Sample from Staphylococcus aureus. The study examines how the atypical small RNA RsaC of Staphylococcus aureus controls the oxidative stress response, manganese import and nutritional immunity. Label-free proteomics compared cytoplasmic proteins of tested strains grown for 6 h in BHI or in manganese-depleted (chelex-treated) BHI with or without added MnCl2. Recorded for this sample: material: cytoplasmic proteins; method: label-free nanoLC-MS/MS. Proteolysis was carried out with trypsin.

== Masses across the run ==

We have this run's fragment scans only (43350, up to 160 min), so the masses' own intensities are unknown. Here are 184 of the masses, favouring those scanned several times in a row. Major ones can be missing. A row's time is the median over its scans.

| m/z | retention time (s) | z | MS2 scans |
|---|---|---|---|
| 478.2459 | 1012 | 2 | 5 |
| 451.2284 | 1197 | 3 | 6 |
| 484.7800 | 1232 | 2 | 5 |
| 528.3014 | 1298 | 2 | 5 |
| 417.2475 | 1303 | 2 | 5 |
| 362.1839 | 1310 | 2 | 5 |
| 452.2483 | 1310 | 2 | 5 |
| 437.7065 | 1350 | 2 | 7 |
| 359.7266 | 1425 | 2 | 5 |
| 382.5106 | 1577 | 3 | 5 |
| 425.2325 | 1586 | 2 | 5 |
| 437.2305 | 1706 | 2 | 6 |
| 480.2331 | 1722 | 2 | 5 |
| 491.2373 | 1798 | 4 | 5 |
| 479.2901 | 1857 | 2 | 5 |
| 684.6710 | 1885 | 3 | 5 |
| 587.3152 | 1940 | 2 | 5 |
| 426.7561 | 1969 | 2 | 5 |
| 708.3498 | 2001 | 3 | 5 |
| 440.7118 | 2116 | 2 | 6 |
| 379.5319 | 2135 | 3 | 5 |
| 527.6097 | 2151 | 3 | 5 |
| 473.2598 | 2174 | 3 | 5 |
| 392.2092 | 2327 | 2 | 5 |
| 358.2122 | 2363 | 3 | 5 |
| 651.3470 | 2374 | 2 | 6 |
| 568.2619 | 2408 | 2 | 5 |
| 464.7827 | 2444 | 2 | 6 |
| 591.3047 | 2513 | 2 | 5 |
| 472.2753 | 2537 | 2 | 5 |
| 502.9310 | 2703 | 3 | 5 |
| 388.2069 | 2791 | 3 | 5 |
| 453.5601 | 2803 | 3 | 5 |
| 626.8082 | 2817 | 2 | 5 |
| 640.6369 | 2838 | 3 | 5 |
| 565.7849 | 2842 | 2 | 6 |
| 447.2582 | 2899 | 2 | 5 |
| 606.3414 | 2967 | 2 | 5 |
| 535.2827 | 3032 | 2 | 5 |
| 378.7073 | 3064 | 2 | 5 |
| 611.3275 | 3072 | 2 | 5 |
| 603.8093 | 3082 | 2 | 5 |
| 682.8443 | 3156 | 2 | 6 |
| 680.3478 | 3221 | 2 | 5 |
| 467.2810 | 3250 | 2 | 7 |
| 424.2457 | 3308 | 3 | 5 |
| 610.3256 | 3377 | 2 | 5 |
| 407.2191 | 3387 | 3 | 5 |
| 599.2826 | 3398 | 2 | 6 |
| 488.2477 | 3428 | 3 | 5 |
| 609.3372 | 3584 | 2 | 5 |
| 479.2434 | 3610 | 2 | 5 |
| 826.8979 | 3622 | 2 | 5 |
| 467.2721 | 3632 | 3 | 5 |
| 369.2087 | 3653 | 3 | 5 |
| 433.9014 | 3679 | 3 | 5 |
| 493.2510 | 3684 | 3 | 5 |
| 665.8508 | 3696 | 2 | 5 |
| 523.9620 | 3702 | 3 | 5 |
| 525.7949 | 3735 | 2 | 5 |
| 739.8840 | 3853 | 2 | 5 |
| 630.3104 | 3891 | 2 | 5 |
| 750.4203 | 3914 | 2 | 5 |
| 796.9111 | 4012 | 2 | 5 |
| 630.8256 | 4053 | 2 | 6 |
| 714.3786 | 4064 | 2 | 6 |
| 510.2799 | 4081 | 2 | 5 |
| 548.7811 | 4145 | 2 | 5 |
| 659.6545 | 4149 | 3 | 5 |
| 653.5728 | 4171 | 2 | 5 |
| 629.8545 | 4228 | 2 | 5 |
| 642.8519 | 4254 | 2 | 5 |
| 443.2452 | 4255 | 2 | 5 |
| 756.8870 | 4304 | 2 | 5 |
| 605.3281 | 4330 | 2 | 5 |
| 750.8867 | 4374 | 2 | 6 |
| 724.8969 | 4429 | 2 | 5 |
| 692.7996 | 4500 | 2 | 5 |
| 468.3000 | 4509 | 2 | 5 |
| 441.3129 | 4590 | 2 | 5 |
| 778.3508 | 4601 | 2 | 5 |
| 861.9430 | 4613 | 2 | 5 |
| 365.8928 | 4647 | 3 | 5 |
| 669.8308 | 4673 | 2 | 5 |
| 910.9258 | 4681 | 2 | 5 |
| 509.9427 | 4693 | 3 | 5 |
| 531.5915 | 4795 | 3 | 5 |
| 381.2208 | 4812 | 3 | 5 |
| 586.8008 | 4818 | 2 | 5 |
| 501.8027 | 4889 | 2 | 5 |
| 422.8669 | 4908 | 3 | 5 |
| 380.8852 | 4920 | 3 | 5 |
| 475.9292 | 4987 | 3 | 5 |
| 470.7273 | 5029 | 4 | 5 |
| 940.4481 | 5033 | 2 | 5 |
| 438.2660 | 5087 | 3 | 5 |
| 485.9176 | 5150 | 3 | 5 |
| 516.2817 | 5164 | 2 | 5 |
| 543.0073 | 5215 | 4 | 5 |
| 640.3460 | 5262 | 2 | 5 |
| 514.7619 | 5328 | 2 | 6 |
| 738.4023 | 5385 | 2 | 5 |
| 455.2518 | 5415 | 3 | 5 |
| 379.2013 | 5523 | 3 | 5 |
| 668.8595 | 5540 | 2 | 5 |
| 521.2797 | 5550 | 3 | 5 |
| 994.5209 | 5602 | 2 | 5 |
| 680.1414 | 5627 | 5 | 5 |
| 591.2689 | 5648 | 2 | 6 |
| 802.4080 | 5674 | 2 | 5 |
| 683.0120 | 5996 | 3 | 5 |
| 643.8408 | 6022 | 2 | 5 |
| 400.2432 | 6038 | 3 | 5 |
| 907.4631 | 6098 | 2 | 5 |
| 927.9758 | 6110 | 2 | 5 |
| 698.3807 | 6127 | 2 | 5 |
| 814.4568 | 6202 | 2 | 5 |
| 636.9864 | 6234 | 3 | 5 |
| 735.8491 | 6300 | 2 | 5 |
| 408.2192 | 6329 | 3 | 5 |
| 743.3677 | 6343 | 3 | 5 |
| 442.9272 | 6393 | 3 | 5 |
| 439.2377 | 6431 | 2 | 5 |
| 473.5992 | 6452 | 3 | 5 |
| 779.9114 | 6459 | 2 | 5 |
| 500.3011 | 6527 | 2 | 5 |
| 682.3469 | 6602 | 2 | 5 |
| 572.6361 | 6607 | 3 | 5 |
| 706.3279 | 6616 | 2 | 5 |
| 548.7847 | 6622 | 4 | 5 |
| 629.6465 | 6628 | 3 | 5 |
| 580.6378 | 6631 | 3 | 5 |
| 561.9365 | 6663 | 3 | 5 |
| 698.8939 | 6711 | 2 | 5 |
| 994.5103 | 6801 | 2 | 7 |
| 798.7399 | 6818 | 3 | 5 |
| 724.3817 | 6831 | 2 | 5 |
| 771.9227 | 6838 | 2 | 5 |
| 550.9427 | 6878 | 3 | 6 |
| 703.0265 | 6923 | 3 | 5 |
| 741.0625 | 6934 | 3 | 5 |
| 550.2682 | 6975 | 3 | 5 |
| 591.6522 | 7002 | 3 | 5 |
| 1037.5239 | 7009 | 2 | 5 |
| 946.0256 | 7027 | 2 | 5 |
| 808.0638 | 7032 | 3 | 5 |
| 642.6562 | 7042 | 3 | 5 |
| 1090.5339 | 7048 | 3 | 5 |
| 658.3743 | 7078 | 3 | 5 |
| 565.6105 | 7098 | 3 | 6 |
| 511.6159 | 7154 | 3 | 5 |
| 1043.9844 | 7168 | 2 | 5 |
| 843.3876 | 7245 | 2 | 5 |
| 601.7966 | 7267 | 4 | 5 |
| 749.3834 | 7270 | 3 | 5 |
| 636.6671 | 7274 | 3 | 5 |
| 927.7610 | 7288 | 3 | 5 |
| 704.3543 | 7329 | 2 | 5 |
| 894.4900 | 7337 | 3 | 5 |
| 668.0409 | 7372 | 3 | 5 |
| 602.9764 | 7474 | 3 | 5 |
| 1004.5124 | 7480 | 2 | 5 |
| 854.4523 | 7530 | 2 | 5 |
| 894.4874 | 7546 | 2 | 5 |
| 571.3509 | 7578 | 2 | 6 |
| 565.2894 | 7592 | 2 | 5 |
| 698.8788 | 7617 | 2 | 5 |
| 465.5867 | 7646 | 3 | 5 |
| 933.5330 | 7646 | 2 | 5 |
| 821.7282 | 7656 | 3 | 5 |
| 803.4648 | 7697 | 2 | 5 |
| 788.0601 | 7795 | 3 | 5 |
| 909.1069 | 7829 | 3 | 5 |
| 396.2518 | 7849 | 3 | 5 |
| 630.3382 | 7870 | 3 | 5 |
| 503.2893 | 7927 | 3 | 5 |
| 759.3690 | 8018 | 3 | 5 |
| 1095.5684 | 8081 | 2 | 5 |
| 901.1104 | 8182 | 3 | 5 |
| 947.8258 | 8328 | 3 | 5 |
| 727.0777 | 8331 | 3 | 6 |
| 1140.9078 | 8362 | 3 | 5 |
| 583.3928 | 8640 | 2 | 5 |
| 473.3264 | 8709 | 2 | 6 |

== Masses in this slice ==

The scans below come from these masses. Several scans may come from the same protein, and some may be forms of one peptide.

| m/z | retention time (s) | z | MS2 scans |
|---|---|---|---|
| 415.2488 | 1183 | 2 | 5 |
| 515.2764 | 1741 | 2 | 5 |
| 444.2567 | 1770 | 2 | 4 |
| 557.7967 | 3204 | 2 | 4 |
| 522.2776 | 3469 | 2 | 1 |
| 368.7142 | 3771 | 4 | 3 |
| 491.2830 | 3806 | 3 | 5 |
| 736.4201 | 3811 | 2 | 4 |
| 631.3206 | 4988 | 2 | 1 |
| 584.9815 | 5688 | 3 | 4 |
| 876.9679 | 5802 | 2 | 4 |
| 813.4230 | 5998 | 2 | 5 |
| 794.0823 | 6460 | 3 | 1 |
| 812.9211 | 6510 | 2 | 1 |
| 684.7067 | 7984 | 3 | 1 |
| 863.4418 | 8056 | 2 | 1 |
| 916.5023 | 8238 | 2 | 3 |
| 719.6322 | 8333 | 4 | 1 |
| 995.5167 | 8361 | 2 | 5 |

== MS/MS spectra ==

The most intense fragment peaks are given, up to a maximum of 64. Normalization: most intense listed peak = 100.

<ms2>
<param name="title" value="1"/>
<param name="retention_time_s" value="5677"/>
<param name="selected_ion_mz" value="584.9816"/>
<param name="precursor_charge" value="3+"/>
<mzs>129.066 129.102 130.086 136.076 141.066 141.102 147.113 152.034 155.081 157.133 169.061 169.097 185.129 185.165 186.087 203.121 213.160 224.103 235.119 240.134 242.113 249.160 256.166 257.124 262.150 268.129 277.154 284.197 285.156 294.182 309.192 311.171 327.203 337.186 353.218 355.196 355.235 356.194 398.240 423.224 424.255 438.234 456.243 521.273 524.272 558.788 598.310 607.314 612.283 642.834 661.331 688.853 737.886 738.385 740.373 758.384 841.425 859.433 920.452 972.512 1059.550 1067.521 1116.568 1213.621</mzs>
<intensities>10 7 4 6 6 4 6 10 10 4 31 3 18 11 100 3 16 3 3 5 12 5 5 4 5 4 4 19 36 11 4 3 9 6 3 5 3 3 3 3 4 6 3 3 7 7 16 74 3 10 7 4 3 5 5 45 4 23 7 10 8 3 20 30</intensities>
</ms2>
Peptide: GQVLAAPGSITPHTEFK (0.99)
Peak annotations:
* 186.087 = b2
* 607.314 = y11++
* 758.384 = y6
* 285.156 = b3
* 169.061 = b2-NH3
* 1213.621 = y11
* 859.433 = y7
* 1116.568 = y10
* 284.197 = int(VLA)
* 185.129 = int(LA)
* 213.160 = int(VL)
* 598.310 = y11-H2O++
* 242.113 = int(PGS)
* 185.165 = int(VL-CO)
* 294.182 = y2
* 642.834 = y12++
* 155.081 = int(PG)
* 972.512 = y8
* 1059.550 = y9
* 524.272 = y4
* 661.331 = y5
* 129.102 = y1-H2O
* 558.788 = y10++
* 147.113 = y1
* 355.196 = int(PGSI)
* 740.373 = y6-H2O
* 256.166 = int(LAA)
* 240.134 = int(AAP)
* 157.133 = int(LA-CO)
* 268.129 = b3-NH3
* 277.154 = y2-NH3
* 141.102 = int(AP-CO)
* 130.086 = y1-NH3
* 841.425 = y7-H2O
* 355.235 = int(VLAA)
* 398.240 = b4
* 235.119 = int(PH)
* 423.224 = y3
* 224.103 = int(PGS-H2O)
* 521.273 = y9-H2O++
* 456.243 = int(PGSIT)
* 353.218 = int(LAAP)
* 169.097 = int(AP)
* 612.283 = int(PHTEF)

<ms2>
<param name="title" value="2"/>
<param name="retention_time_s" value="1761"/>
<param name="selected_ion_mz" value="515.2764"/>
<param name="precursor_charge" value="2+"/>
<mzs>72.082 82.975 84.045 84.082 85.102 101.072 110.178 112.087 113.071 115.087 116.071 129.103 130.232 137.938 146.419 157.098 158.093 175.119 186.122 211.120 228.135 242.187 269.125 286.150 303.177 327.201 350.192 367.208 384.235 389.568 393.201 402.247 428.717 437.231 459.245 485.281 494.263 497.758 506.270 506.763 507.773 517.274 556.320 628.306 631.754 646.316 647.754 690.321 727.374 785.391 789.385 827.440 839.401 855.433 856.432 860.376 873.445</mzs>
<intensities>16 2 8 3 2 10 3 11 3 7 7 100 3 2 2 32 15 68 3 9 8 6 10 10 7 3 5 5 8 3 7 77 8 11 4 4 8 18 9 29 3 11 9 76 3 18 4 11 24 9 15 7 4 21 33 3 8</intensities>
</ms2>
Peptide: GVAREDVQR (0.99)
Peak annotations:
* 129.103 = a2
* 402.247 = y3
* 628.306 = b6
* 175.119 = y1
* 856.432 = y7-NH3
* 157.098 = b2
* 506.763 = parent-NH3++
* 727.374 = b7
* 855.433 = b8
* 646.316 = y5
* 72.082 = imm. V
* 158.093 = y1-NH3
* 517.274 = y4
* 112.087 = imm. R-NH3
* 437.231 = y7++
* 101.072 = imm. Q
* 286.150 = y2-NH3
* 785.391 = y6-NH3
* 506.270 = parent-H2O++
* 228.135 = b3
* 384.235 = b4
* 428.717 = y7-NH3++
* 84.045 = imm. E-H2O
* 303.177 = y2
* 393.201 = y6-NH3++
* 827.440 = a8
* 367.208 = b4-NH3

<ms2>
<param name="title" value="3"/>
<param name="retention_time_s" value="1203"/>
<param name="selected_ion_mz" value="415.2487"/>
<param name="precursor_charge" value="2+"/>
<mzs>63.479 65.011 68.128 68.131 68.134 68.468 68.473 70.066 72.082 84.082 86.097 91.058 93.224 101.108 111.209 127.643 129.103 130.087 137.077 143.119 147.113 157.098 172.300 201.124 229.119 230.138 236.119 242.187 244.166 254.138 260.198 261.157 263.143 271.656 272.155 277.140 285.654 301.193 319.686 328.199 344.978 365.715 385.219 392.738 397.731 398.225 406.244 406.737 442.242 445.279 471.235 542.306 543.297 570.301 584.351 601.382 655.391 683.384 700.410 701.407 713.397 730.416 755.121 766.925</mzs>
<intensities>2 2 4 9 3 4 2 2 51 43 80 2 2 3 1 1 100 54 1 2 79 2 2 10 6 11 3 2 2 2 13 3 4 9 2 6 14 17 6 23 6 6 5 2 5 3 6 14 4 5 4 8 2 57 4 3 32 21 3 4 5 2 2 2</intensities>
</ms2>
Peptide: VERGQIK (0.99)
Peak annotations:
* 129.103 = y1-H2O
* 86.097 = imm. L/I
* 147.113 = y1
* 570.301 = b5
* 130.087 = y1-NH3
* 72.082 = imm. V
* 84.082 = imm. K-NH3
* 655.391 = a6
* 683.384 = b6
* 301.193 = y5++
* 285.654 = b5++
* 406.737 = parent-NH3++
* 260.198 = y2
* 201.124 = a2
* 542.306 = a5
* 365.715 = y6++
* 229.119 = b2
* 406.244 = parent-H2O++
* 277.140 = b5-NH3++
* 713.397 = y6-NH3
* 385.219 = b3
* 445.279 = y4
* 471.235 = int(ERGQ)
* 442.242 = b4
* 584.351 = y5-NH3
* 101.108 = imm. K
* 601.382 = y5
* 242.187 = y2-H2O
* 730.416 = y6

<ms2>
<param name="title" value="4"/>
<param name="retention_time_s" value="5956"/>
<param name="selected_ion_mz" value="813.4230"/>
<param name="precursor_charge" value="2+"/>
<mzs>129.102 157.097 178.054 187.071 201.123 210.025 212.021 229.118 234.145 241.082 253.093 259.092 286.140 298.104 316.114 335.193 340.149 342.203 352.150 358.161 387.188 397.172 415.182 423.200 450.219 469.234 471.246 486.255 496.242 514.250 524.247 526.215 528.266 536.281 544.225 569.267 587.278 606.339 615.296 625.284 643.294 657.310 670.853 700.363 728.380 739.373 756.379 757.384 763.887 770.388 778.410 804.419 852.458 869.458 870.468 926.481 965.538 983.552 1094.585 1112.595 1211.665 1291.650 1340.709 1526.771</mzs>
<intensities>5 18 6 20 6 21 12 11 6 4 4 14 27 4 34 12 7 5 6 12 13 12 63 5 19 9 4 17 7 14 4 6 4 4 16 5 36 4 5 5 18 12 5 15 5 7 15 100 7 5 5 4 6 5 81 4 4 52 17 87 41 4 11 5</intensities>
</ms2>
Peptide: VGEEVEIIGLHDTSK (0.99)
Peak annotations:
* 757.384 = y7
* 1112.595 = y10
* 870.468 = y8
* 415.182 = b4
* 983.552 = y9
* 1211.665 = y11
* 587.278 = y5
* 316.114 = int(GEE)
* 286.140 = b3
* 187.071 = int(GE)
* 450.219 = y4
* 643.294 = b6
* 157.097 = b2
* 1094.585 = y10-H2O
* 486.255 = a5
* 756.379 = b7
* 700.363 = y6
* 259.092 = int(EE)
* 514.250 = b5
* 387.188 = a4
* 397.172 = b4-H2O
* 358.161 = int(EEV)
* 335.193 = y3
* 229.118 = int(EV)
* 1340.709 = y12
* 340.149 = int(EEV-H2O)
* 763.887 = y14++
* 496.242 = b5-H2O
* 739.373 = y7-H2O
* 234.145 = y2
* 201.123 = int(EV-CO)
* 852.458 = y8-H2O
* 129.102 = a2
* 423.200 = int(GLHD)
* 569.267 = y5-H2O
* 342.203 = int(VEI)
* 670.853 = y12++
* 615.296 = a6
* 1526.771 = y14
* 728.380 = a7
* 625.284 = b6-H2O
* 869.458 = b8
* 241.082 = int(EE-H2O)
* 804.419 = parent-H2O++
* 606.339 = y11++
* 253.093 = int(HD)
* 298.104 = int(GEE-H2O)
* 965.538 = y9-H2O
* 926.481 = b9
* 471.246 = int(EVEI)
* 1291.650 = b12

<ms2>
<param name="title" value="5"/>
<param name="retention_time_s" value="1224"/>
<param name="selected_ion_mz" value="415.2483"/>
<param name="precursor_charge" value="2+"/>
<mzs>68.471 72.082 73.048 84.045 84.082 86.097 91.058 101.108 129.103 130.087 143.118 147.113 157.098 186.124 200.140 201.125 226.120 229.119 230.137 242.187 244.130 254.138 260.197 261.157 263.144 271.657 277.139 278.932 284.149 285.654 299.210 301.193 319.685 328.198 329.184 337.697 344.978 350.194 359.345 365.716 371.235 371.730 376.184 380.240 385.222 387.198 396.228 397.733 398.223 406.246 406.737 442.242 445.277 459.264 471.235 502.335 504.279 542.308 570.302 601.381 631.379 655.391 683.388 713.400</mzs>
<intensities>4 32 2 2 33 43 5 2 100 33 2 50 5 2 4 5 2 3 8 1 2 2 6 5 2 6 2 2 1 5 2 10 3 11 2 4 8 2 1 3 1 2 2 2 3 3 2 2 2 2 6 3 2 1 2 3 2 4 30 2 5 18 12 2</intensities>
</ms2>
Same precursor as scan 3 and at about the same time. Shared peaks include scan 3's b5++, b6, y1, y2, y4, y5, y5++ and y6++.
Peptide: VERGQIK (0.99)
Peak annotations:
* 129.103 = y1-H2O
* 147.113 = y1
* 86.097 = imm. L/I
* 84.082 = imm. K-NH3
* 130.087 = y1-NH3
* 72.082 = imm. V
* 570.302 = b5
* 655.391 = a6
* 683.388 = b6
* 301.193 = y5++
* 260.197 = y2
* 406.737 = parent-NH3++
* 285.654 = b5++
* 201.125 = a2
* 542.308 = a5
* 365.716 = y6++
* 385.222 = b3
* 442.242 = b4
* 229.119 = b2
* 471.235 = int(ERGQ)
* 84.045 = imm. E-H2O
* 713.400 = y6-NH3
* 406.246 = parent-H2O++
* 101.108 = imm. K
* 445.277 = y4
* 601.381 = y5
* 277.139 = b5-NH3++
* 242.187 = y2-H2O
* 371.235 = y3-NH3

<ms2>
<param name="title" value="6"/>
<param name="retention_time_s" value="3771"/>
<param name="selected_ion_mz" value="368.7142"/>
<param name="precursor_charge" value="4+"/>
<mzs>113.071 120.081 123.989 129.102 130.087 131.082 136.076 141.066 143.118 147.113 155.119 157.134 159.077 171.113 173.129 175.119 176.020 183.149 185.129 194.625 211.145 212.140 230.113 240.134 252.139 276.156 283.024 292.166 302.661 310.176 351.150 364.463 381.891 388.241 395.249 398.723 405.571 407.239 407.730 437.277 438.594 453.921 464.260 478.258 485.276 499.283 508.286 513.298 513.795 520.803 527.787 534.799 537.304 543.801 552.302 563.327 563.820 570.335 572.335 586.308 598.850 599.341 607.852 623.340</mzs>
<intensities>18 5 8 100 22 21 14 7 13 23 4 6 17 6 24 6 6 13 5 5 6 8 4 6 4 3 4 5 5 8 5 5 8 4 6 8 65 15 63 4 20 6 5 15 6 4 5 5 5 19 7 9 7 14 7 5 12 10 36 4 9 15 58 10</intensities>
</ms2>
Peptide: GTVATGRVERGQIK (0.90)
Peak annotations:
* 129.102 = y1-H2O
* 405.571 = y11+++
* 607.852 = y11++
* 572.335 = y10++
* 147.113 = y1
* 130.087 = y1-NH3
* 131.082 = a2
* 438.594 = y12+++
* 159.077 = b2
* 599.341 = y11-NH3++
* 563.820 = y10-NH3++
* 598.850 = y11-H2O++
* 381.891 = y10+++
* 141.066 = b2-H2O
* 240.134 = b3-H2O
* 513.795 = y9-NH3++ M+1
* 513.298 = y9-NH3++
* 563.327 = y10-H2O++
* 230.113 = int(ATG)

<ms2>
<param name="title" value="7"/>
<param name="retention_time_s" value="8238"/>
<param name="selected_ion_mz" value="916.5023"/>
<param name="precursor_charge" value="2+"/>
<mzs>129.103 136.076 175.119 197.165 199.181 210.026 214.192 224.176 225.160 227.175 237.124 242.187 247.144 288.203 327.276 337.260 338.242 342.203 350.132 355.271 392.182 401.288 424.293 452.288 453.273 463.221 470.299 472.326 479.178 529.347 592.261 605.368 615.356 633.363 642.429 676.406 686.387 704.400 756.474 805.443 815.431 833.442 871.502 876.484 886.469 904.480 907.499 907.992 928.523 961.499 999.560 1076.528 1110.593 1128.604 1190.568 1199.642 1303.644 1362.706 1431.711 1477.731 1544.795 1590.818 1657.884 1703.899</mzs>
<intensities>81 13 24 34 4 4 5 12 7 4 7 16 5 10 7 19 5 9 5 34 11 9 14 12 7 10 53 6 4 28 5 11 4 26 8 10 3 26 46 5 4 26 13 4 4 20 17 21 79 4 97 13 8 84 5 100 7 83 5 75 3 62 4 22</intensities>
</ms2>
Peptide: KLLDYAEAGDNIGALLR (0.99)
Peak annotations:
* 1199.642 = y12
* 999.560 = y10
* 1128.604 = y11
* 1362.706 = y13
* 928.523 = y9
* 1477.731 = y14
* 1590.818 = y15
* 470.299 = b4
* 756.474 = y7
* 355.271 = b3
* 529.347 = y5
* 833.442 = b7
* 704.400 = b6
* 633.363 = b5
* 175.119 = y1
* 1703.899 = y16
* 907.992 = parent-NH3++
* 904.480 = b8
* 337.260 = b3-H2O
* 907.499 = parent-H2O++
* 242.187 = b2
* 871.502 = y8
* 136.076 = imm. Y
* 1076.528 = b10
* 224.176 = b2-H2O
* 452.288 = b4-H2O
* 392.182 = int(LDY)
* 605.368 = a5
* 463.221 = int(LDYA)
* 288.203 = y2
* 676.406 = a6
* 342.203 = int(LLD)
* 401.288 = y3
* 642.429 = y6
* 1110.593 = y11-H2O
* 327.276 = a3
* 453.273 = b4-NH3
* 225.160 = b2-NH3
* 472.326 = y4
* 214.192 = a2
* 338.242 = b3-NH3
* 1431.711 = b14
* 1190.568 = b11
* 805.443 = a7
* 350.132 = int(DYA)
* 227.175 = int(LL)
* 615.356 = b5-H2O
* 876.484 = a8
* 199.181 = int(LL-CO)
* 1657.884 = b16
* 815.431 = b7-H2O
* 961.499 = b9
* 886.469 = b8-H2O
* 479.178 = int(DYAE)
* 1544.795 = b15
* 686.387 = b6-H2O

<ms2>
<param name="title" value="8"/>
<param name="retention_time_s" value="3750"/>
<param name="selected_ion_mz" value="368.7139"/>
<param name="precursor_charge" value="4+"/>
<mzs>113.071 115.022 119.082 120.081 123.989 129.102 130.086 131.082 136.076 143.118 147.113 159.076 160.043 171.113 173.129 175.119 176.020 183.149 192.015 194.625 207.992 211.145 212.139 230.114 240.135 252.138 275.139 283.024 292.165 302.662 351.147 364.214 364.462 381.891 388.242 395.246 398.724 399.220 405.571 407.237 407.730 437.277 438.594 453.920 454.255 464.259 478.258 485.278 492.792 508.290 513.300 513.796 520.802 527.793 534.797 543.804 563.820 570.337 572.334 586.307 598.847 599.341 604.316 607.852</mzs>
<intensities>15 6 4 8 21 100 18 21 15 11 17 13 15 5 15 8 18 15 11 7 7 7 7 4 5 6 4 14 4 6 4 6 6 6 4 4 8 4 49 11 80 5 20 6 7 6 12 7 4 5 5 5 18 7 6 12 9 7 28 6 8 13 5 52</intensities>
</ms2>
Same precursor as scan 6 and at about the same time. Shared peaks include scan 6's b2, y1, y10++, y10+++, y11++, y11+++ and y12+++.
Peptide: GTVATGRVERGQIK (0.90)
Peak annotations:
* 129.102 = y1-H2O
* 607.852 = y11++
* 405.571 = y11+++
* 572.334 = y10++
* 131.082 = a2
* 438.594 = y12+++
* 130.086 = y1-NH3
* 147.113 = y1
* 599.341 = y11-NH3++
* 159.076 = b2
* 563.820 = y10-NH3++
* 598.847 = y11-H2O++
* 364.214 = parent-H2O++++
* 381.891 = y10+++
* 364.462 = parent-NH3++++
* 513.300 = y9-NH3++
* 240.135 = b3-H2O
* 230.114 = int(ATG)

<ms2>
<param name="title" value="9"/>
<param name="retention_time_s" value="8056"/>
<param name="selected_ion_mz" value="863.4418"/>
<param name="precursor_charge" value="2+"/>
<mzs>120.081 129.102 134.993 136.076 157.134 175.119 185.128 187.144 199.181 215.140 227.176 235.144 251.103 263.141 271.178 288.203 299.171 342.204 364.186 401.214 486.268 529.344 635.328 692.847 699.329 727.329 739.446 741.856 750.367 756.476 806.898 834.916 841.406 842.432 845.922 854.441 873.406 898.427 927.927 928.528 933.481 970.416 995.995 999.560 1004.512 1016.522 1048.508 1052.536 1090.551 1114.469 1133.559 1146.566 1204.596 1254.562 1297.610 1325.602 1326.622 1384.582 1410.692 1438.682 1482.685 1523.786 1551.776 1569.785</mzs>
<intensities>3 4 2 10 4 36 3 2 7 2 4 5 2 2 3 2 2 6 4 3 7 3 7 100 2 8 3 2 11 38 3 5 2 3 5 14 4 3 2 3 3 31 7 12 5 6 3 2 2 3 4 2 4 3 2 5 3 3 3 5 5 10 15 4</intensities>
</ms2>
Against scan 7, the neutral mass is about 106.12 Da lighter. Shared peaks include that scan's y1, y2, y5, y7, y9 and y10. Moved by the same mass: scan 7's b4 to 364.186 (b3 here), b7 to 727.329 (b6 here), b10 to 970.416 (b9 here), b14 to 1325.602 (b13 here), b15 to 1438.682 (b14 here).
Peptide: LLDYAEAGDNIGALLR and a sodium ion in place of a proton (+21.982 Da), position not fixed by the fragments (0.90)
Peak annotations:
* 756.476 = y7
* 175.119 = y1
* 970.416 = b9
* 1551.776 = b15
* 854.441 = parent-H2O++
* 999.560 = y10
* 750.367 = y14++
* 136.076 = imm. Y
* 727.329 = b6
* 199.181 = a2
* 1438.682 = b14
* 1325.602 = b13
* 1482.685 = y14-NH3
* 227.176 = b2
* 157.134 = int(AL-CO)
* 364.186 = b3
* 185.128 = int(AL)
* 806.898 = y15++
* 271.178 = y2-NH3
* 1410.692 = a14
* 1254.562 = b12
* 739.446 = y7-NH3
* 529.344 = y5
* 928.528 = y9
* 741.856 = y14-NH3++
* 1297.610 = a13
* 288.203 = y2
* 699.329 = a6

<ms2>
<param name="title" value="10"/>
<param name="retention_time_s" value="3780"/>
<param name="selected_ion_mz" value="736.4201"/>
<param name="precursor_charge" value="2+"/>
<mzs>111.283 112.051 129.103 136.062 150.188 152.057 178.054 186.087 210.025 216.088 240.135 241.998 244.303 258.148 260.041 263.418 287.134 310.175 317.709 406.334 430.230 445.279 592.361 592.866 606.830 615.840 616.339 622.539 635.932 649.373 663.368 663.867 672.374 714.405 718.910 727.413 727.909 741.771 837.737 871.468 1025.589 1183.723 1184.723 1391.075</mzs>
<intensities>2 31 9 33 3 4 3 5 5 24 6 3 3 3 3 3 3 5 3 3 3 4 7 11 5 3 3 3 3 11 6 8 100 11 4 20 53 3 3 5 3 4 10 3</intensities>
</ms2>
Against scan 3, the neutral mass is about 642.34 Da heavier. Recurring here: that scan's y4. Shifted by that mass, divided by the ion's charge: that scan's b2 to 871.468 (b9 here), b5++ to 606.830 (b12++ here).
Peptide: GTVATGRVERGQIK (0.90)
Peak annotations:
* 727.909 = parent-NH3++
* 727.413 = parent-H2O++
* 129.103 = y1-H2O
* 663.867 = b13++ M+1
* 663.368 = b13++
* 240.135 = b3-H2O
* 606.830 = b12++
* 871.468 = b9
* 445.279 = y4
* 1025.589 = y9-NH3
* 258.148 = b3
* 430.230 = b5

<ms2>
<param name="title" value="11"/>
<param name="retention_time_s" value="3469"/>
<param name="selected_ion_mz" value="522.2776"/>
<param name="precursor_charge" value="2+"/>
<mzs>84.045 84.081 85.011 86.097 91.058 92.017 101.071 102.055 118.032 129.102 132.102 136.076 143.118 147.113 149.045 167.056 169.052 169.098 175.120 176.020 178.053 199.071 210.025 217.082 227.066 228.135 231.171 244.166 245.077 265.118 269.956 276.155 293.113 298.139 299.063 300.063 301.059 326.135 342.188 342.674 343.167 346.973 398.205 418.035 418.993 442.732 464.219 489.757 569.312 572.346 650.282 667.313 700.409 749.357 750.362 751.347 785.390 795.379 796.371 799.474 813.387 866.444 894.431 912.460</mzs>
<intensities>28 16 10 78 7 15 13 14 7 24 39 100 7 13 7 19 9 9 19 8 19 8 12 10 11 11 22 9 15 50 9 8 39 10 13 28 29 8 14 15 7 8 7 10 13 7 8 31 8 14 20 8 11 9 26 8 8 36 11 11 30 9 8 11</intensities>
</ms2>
Peptide: EDVQRGQVL (0.99)
Peak annotations:
* 86.097 = imm. L/I
* 132.102 = y1
* 795.379 = b7-H2O
* 813.387 = b7
* 84.045 = imm. E-H2O
* 231.171 = y2
* 245.077 = b2
* 572.346 = y5
* 102.055 = a1
* 342.188 = int(QRG)
* 101.071 = imm. Q
* 227.066 = b2-H2O
* 799.474 = y7
* 700.409 = y6
* 912.460 = b8
* 217.082 = a2
* 785.390 = a7
* 326.135 = b3-H2O
* 667.313 = b6-H2O
* 343.167 = b6++

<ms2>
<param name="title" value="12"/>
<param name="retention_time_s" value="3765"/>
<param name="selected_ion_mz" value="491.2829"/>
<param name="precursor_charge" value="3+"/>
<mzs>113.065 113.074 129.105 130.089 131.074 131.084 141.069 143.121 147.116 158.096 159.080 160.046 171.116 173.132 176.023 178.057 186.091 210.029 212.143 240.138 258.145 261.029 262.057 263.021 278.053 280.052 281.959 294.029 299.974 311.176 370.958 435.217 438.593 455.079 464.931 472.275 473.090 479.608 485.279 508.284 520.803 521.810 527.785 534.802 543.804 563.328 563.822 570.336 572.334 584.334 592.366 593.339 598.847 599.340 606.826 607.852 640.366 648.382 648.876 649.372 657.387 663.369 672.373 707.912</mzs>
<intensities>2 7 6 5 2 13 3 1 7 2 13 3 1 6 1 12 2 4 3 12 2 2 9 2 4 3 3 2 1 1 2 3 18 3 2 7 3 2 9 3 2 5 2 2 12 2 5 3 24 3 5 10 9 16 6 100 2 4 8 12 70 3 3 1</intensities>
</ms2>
Same neutral mass as scan 8, in a different charge state and at about the same time. The peaks in common include scan 8's y10++, y11++ and y12+++.
Peptide: GTVATGRVERGQIK (0.99)
Peak annotations:
* 607.852 = y11++
* 657.387 = y12++
* 572.334 = y10++
* 438.593 = y12+++
* 599.340 = y11-NH3++
* 649.372 = y12-NH3++ M+1
* 598.847 = y11-H2O++
* 485.279 = parent-H2O+++
* 648.876 = y12-NH3++
* 472.275 = y13+++
* 606.826 = b12++
* 521.810 = y9++
* 563.822 = y10-NH3++
* 648.382 = y12-H2O++
* 663.369 = b13++
* 258.145 = b3
* 563.328 = y10-H2O++
* 311.176 = b4-H2O
* 707.912 = y13++

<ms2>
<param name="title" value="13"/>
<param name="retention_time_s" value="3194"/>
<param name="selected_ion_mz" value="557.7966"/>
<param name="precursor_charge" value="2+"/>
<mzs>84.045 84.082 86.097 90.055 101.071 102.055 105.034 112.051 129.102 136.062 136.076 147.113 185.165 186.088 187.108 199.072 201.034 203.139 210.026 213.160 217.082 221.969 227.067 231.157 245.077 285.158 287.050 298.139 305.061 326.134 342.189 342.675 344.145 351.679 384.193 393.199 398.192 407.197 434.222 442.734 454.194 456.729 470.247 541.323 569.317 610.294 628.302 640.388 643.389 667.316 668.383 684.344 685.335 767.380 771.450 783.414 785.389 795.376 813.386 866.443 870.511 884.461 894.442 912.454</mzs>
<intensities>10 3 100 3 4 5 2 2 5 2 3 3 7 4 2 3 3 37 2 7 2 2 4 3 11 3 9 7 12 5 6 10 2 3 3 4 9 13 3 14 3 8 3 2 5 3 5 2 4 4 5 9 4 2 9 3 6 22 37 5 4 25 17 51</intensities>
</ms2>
Relative to scan 11, this peptide measures about 71.04 Da heavier. Shared peaks include that scan's b2, b7 and b8. Moved by the same mass: that scan's y1 to 203.139 (y2 here), y5 to 643.389 (y6 here), y6 to 771.450 (y7 here), y7 to 870.511 (y8 here).
Peptide: EDVQRGQVLA (0.99)
Peak annotations:
* 86.097 = imm. L/I
* 912.454 = b8
* 813.386 = b7
* 203.139 = y2
* 884.461 = a8
* 795.376 = b7-H2O
* 894.442 = b8-H2O
* 407.197 = b7++
* 245.077 = b2
* 84.045 = imm. E-H2O
* 398.192 = b7-H2O++
* 771.450 = y7
* 456.729 = b8++
* 185.165 = int(VL-CO)
* 213.160 = int(VL)
* 342.189 = int(QRG)
* 785.389 = a7
* 102.055 = a1
* 326.134 = b3-H2O
* 628.302 = b5
* 227.067 = b2-H2O
* 643.389 = y6
* 186.088 = int(GQ)
* 667.316 = b6-H2O
* 870.511 = y8
* 685.335 = b6
* 101.071 = imm. Q
* 285.158 = int(GQV)
* 90.055 = y1
* 610.294 = b5-H2O
* 454.194 = b4-H2O
* 470.247 = int(QRGQ)
* 217.082 = a2
* 344.145 = b3

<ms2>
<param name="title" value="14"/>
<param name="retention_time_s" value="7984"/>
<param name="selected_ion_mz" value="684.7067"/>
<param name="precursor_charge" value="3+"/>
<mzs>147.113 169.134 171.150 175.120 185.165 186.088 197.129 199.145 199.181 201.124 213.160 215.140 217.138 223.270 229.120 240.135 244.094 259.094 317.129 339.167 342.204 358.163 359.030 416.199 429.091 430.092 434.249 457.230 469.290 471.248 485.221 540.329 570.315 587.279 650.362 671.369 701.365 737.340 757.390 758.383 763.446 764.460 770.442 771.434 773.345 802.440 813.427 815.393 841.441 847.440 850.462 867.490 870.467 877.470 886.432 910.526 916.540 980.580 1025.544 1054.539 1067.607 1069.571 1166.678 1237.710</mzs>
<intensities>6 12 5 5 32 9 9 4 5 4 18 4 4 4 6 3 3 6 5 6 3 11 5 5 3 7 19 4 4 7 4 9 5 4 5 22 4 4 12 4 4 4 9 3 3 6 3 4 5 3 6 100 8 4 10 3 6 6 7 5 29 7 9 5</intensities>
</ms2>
Compared with scan 4, this peptide measures about 426.27 Da heavier. The peaks in common include scan 4's y5, y7 and y8. Shifted by that mass: that scan's b4 to 841.441 (b8 here), b6 to 1069.571 (b10 here).
Peptide: GQIKVGEEVEIIGLHDTSK (0.90)
Peak annotations:
* 757.390 = y7
* 186.088 = b2
* 870.467 = y8
* 1069.571 = b10
* 850.462 = b16-H2O++
* 147.113 = y1
* 841.441 = b8
* 587.279 = y5
* 877.470 = y16++
* 813.427 = y15++

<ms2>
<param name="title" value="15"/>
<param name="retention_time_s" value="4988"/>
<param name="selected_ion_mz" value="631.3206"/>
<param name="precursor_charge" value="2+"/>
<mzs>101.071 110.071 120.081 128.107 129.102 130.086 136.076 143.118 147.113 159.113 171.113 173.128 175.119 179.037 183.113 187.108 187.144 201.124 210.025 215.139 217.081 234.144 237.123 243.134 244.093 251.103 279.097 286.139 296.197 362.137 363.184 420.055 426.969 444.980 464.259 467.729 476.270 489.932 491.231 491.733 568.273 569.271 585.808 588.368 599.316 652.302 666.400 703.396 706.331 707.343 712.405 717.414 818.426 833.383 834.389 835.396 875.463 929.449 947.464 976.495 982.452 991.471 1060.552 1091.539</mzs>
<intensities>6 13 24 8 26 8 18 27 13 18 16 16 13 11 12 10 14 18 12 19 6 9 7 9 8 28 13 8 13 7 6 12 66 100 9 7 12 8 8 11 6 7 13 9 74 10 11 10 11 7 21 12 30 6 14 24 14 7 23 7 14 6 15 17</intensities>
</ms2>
Peptide: AVDTYIPTPER (0.90)
Peak annotations:
* 599.316 = y5
* 143.118 = a2
* 712.405 = y6
* 136.076 = imm. Y
* 1091.539 = y9
* 171.113 = b2
* 875.463 = y7
* 175.119 = y1
* 286.139 = b3

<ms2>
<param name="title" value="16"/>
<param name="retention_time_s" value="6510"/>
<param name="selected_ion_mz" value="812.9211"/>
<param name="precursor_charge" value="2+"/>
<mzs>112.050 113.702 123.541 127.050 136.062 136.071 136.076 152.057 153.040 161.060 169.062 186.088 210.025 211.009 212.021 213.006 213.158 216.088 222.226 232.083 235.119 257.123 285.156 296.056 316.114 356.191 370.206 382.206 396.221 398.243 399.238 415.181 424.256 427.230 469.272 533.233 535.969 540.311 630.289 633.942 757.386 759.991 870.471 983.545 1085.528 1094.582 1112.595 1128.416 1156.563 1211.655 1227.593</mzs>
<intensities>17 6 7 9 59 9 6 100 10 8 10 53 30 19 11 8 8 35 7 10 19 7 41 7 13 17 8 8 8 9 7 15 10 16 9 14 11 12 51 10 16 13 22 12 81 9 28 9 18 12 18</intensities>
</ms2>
Against scan 1, this peptide measures about 128.10 Da lighter. The peaks in common include scan 1's b2, b3 and b4. Moved by the same mass: that scan's y5 to 533.233 (y4 here), y6 to 630.289 (y5 here), y11 to 1085.528 (y10 here).
Peptide: GQVLAAPGSITPHTEF (0.90)
Peak annotations:
* 1085.528 = y10
* 186.088 = b2
* 630.289 = y5
* 285.156 = b3
* 1156.563 = y11
* 1227.593 = y12
* 533.233 = y4
* 1211.655 = b13-H2O
* 540.311 = b6
* 169.062 = b2-NH3
* 469.272 = b5
* 398.243 = b4

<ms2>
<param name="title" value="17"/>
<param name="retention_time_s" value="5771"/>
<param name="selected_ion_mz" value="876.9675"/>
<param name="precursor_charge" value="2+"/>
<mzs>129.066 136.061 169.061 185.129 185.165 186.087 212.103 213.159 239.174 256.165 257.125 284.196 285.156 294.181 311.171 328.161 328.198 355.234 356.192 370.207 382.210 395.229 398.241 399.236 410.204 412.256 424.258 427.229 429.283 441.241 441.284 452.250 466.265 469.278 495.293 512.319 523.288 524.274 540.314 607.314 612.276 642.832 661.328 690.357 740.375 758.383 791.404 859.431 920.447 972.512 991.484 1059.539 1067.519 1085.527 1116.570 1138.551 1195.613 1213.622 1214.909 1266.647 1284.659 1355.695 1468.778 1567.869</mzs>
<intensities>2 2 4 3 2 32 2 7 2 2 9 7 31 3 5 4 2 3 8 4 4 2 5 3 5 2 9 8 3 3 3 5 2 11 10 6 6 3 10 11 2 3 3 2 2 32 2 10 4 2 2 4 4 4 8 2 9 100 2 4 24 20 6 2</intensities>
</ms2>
The same neutral mass as scan 1, at another charge, but 2 min later. Recurring here: scan 1's y6, y7, y8, y9, y10, y11, y11++ and y12++.
Peptide: GQVLAAPGSITPHTEFK (0.98)
Peak annotations:
* 1213.622 = y11
* 758.383 = y6
* 186.087 = b2
* 285.156 = b3
* 1284.659 = y12
* 1355.695 = y13
* 607.314 = y11++
* 469.278 = b5
* 540.314 = b6
* 859.431 = y7
* 1195.613 = y11-H2O
* 1116.570 = y10
* 284.196 = int(VLA)
* 213.159 = int(VL)
* 523.288 = b6-NH3
* 512.319 = a6
* 1468.778 = y14
* 398.241 = b4
* 452.250 = b5-NH3
* 169.061 = b2-NH3
* 1059.539 = y9
* 1266.647 = y12-H2O
* 185.129 = int(LA)
* 524.274 = y4
* 441.284 = a5
* 642.832 = y12++
* 661.328 = y5
* 355.234 = int(VLAA)
* 294.181 = y2
* 740.375 = y6-H2O
* 972.512 = y8
* 185.165 = int(VL-CO)
* 256.165 = int(LAA)
* 612.276 = int(PHTEF)
* 412.256 = int(QVLA)

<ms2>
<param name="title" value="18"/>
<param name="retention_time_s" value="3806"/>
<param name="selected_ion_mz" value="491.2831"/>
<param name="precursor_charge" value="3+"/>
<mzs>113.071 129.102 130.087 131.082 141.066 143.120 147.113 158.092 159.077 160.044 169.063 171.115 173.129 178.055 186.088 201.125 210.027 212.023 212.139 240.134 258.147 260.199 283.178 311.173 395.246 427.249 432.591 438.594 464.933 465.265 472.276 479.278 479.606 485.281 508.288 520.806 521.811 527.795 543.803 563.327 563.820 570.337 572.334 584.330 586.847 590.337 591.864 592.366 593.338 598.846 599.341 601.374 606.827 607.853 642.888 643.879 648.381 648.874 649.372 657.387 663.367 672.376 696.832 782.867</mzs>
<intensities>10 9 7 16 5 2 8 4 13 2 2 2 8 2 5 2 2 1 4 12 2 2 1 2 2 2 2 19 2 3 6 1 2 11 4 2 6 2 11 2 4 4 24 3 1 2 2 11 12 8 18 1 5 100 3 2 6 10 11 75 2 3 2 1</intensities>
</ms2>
The same neutral mass as scan 6, in a different charge state. Shared peaks include scan 6's b2, y1, y10++, y11++ and y12+++.
Peptide: GTVATGRVERGQIK (0.99)
Peak annotations:
* 607.853 = y11++
* 657.387 = y12++
* 572.334 = y10++
* 438.594 = y12+++
* 599.341 = y11-NH3++
* 131.082 = a2
* 159.077 = b2
* 240.134 = b3-H2O
* 485.281 = parent-H2O+++
* 649.372 = y12-NH3++ M+1
* 648.874 = y12-NH3++
* 129.102 = y1-H2O
* 598.846 = y11-H2O++
* 173.129 = int(TV-CO)
* 147.113 = y1
* 130.087 = y1-NH3
* 472.276 = y13+++
* 521.811 = y9++
* 648.381 = y12-H2O++
* 606.827 = b12++
* 141.066 = b2-H2O
* 186.088 = int(GQ)
* 158.092 = int(GQ-CO)
* 563.820 = y10-NH3++
* 663.367 = b13++
* 258.147 = b3
* 563.327 = y10-H2O++
* 311.173 = b4-H2O
* 171.115 = int(VA)
* 201.125 = int(TV)
* 260.199 = y2
* 143.120 = int(VA-CO)
* 601.374 = y5

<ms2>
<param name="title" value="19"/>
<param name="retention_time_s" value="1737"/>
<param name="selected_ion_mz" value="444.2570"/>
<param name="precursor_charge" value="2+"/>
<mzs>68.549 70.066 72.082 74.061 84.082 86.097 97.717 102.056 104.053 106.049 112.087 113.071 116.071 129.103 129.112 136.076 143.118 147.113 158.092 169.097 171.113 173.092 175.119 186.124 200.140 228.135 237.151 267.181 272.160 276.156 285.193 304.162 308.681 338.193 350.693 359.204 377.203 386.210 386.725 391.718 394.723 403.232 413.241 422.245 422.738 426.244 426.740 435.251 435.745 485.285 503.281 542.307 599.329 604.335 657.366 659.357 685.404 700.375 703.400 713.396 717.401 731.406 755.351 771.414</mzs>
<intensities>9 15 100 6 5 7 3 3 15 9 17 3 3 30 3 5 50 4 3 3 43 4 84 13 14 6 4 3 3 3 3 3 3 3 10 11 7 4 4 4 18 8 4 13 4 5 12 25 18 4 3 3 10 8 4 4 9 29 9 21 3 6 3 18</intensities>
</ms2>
Peptide: VATGRVER (0.99)
Peak annotations:
* 72.082 = imm. V
* 175.119 = y1
* 143.118 = a2
* 171.113 = b2
* 700.375 = y6-NH3
* 435.251 = parent-H2O++
* 713.396 = b7
* 394.723 = y7++
* 771.414 = y7-NH3
* 435.745 = parent-NH3++
* 112.087 = imm. R-NH3
* 359.204 = y6++
* 350.693 = y6-NH3++
* 599.329 = y5-NH3
* 685.404 = a7
* 403.232 = y3
* 74.061 = imm. T
* 485.285 = b5
* 173.092 = int(AT)
* 304.162 = y2
* 272.160 = b3
* 717.401 = y6
* 308.681 = y5++
* 129.112 = imm. R
* 542.307 = y4-NH3
* 102.056 = imm. E
* 158.092 = y1-NH3

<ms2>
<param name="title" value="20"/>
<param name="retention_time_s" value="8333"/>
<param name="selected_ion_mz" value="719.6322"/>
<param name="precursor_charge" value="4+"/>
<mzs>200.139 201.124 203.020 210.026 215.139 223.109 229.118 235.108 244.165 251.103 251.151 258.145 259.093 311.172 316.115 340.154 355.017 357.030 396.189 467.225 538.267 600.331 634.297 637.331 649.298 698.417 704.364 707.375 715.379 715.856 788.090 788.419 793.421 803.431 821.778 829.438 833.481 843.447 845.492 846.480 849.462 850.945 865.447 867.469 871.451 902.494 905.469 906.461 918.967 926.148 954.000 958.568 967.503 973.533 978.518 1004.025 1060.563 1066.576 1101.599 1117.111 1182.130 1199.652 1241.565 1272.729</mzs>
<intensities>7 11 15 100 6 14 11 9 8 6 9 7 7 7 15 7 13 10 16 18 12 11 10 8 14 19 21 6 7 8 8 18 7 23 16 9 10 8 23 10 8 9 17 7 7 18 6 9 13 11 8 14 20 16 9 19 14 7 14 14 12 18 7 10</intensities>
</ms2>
Peptide: VGEEVEIIGLHDTSKTTVTGVEMFRK (0.90)
Peak annotations:
* 967.503 = y8
* 1004.025 = y18++
* 788.419 = y21+++ M+1
* 1060.563 = y19++
* 1117.111 = y20++
* 918.967 = y16++
* 926.148 = y25+++
* 788.090 = y21+++
* 637.331 = b12-H2O++
* 715.379 = parent-NH3++++
* 1066.576 = y9
* 258.145 = a3
* 905.469 = b17++
* 707.375 = y19+++

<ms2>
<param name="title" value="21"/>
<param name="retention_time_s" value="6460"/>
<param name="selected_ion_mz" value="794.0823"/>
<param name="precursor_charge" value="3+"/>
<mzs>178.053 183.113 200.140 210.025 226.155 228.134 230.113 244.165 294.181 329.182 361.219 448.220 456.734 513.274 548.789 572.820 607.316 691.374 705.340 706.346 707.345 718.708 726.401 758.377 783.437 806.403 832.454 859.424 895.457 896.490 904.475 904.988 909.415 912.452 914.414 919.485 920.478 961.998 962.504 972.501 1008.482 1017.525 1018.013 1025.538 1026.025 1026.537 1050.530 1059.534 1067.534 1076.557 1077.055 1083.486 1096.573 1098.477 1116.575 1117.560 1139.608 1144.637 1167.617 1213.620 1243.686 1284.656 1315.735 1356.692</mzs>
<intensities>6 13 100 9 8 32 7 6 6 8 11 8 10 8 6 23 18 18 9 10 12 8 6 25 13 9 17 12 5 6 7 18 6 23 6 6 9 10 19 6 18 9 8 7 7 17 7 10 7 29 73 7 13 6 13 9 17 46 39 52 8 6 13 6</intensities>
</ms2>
Compared with scan 1, this peptide measures about 627.30 Da heavier. Shared peaks include scan 1's y2, y6, y7, y8, y9, y10, y11 and y11++. Shifted by that mass: that scan's b3 to 912.452 (b8 here), b4 to 1025.538 (b9 here).
Peptide: EDVQRGQVLAAPGSITPHTEFK (0.98)
Peak annotations:
* 1213.620 = y11
* 1167.617 = b11
* 758.377 = y6
* 912.452 = b8
* 607.316 = y11++
* 1139.608 = a11
* 1116.575 = y10
* 1096.573 = b10
* 859.424 = y7
* 1059.534 = y9
* 456.734 = b8++
* 920.478 = b18-NH3++
* 1117.560 = b21++
* 513.274 = b9++
* 448.220 = b8-NH3++
* 1025.538 = b9
* 294.181 = y2
* 548.789 = b10++
* 972.501 = y8
* 1284.656 = y12
Probably co-isolated: NITQDQDIHAVPKLDSKDVSR (3+, m/z 793.75): b2 228.134, b3 329.182, y3 361.219, y6 691.374, y7 806.403, y8 919.485, y10 1144.637

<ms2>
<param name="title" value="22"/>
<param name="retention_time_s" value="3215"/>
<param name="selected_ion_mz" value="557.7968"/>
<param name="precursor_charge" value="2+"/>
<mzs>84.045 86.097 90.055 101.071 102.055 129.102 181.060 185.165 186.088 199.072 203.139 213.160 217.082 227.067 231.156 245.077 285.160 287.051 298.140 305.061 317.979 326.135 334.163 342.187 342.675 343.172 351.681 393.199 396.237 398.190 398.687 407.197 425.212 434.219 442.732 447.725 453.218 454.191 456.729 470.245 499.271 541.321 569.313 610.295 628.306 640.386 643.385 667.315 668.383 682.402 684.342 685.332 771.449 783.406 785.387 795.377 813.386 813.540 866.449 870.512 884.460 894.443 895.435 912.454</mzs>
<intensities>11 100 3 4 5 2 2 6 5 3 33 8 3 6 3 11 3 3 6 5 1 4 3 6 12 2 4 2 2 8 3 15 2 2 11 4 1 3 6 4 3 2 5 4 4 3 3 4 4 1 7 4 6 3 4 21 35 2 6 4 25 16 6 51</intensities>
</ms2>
Same precursor as scan 13 and at about the same time. Shared peaks include that scan's b7++, b8, b8++, y1, y2, y6, y7 and y8.
Peptide: EDVQRGQVLA (0.99)
Peak annotations:
* 86.097 = imm. L/I
* 912.454 = b8
* 813.386 = b7
* 203.139 = y2
* 884.460 = a8
* 795.377 = b7-H2O
* 894.443 = b8-H2O
* 407.197 = b7++
* 245.077 = b2
* 84.045 = imm. E-H2O
* 398.190 = b7-H2O++
* 213.160 = int(VL)
* 342.187 = int(QRG)
* 185.165 = int(VL-CO)
* 456.729 = b8++
* 227.067 = b2-H2O
* 895.435 = b8-NH3
* 771.449 = y7
* 102.055 = a1
* 186.088 = int(GQ)
* 610.295 = b5-H2O
* 470.245 = int(QRGQ)
* 447.725 = b8-H2O++
* 326.135 = b3-H2O
* 667.315 = b6-H2O
* 785.387 = a7
* 870.512 = y8
* 101.071 = imm. Q
* 685.332 = b6
* 628.306 = b5
* 398.687 = b7-NH3++
* 90.055 = y1
* 217.082 = a2
* 334.163 = b6-H2O++
* 454.191 = b4-H2O
* 643.385 = y6

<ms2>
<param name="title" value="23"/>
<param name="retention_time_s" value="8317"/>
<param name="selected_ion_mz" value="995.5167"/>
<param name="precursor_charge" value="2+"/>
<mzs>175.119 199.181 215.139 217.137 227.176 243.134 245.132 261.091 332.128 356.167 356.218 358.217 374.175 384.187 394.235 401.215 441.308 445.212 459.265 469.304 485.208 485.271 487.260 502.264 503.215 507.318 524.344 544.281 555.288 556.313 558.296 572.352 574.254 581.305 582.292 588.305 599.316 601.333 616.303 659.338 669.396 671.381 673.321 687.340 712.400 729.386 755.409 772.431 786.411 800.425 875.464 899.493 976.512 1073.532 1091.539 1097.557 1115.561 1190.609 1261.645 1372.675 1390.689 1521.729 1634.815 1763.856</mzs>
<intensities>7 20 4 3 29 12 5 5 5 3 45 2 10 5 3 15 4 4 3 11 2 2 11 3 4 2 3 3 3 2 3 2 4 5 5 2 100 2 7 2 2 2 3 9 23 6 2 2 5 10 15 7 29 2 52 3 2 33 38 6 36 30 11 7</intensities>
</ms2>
Compared with scan 15, this peptide measures about 728.39 Da heavier. Shared peaks include that scan's y1, y5, y6, y7 and y9. Shifted by that mass: that scan's b2 to 899.493 (b8 here).
Peptide: ILELMEAVDTYIPTPER (0.99)
Peak annotations:
* 599.316 = y5
* 1091.539 = y9
* 356.218 = b3
* 1261.645 = y11
* 1390.689 = y12
* 1190.609 = y10
* 1521.729 = y13
* 227.176 = b2
* 976.512 = y8
* 712.400 = y6
* 199.181 = a2
* 401.215 = y3
* 875.464 = y7
* 243.134 = int(LE)
* 469.304 = b4
* 1634.815 = y14
* 487.260 = int(LELM)
* 374.175 = int(ELM)
* 800.425 = b7
* 687.340 = y12-NH3++
* 175.119 = y1
* 1763.856 = y15
* 899.493 = b8
* 1372.675 = y12-H2O
* 729.386 = b6
* 582.292 = y5-NH3
* 581.305 = y5-H2O
* 261.091 = int(ME)
* 384.187 = y3-NH3
* 245.132 = int(LM)
* 332.128 = int(MEA)
* 441.308 = a4
* 445.212 = int(LMEA)
* 215.139 = int(LE-CO)
* 503.215 = int(ELME)
* 502.264 = y4
* 356.167 = int(ELM-H2O)
* 1097.557 = b10-H2O
* 217.137 = int(LM-CO)
* 1073.532 = y9-H2O
* 1115.561 = b10
* 772.431 = a7

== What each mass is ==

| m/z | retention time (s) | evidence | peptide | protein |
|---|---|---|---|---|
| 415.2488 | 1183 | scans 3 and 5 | VERGQIK | tuf |
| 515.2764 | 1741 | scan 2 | GVAREDVQR | tuf |
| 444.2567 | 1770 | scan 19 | VATGRVER | tuf |
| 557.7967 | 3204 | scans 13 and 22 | EDVQRGQVLA | tuf |
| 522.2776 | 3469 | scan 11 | EDVQRGQVL | tuf |
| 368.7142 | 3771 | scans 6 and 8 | GTVATGRVERGQIK | tuf |
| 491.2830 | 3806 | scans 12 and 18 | GTVATGRVERGQIK | tuf |
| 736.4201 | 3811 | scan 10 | GTVATGRVERGQIK | tuf |
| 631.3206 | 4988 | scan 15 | AVDTYIPTPER | tuf |
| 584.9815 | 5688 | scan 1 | GQVLAAPGSITPHTEFK | tuf |
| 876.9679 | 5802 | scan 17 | GQVLAAPGSITPHTEFK | tuf |
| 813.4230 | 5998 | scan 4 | VGEEVEIIGLHDTSK | tuf |
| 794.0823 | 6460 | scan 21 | EDVQRGQVLAAPGSITPHTEFK | tuf |
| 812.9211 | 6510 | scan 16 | GQVLAAPGSITPHTEF | tuf |
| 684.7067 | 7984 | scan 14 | GQIKVGEEVEIIGLHDTSK | tuf |
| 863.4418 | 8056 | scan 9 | LLDYAEAGDNIGALLR, carrying a sodium ion in place of a proton (+21.982 Da) at an undetermined site | tuf |
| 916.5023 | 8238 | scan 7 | KLLDYAEAGDNIGALLR | tuf |
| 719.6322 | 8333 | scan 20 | VGEEVEIIGLHDTSKTTVTGVEMFRK | tuf |
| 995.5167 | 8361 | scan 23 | ILELMEAVDTYIPTPER | tuf |

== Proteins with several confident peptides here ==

- Scans 1, 2, 3, 4, 5, 6, 7, 8, 9, 10, 11, 12, 13, 14, 15, 16, 17, 18, 19, 20, 21, 22 and 23: 16 peptides of Elongation factor Tu (tuf, P64028). These scans cover residues 189-205 and 225-306 of its 394 residues.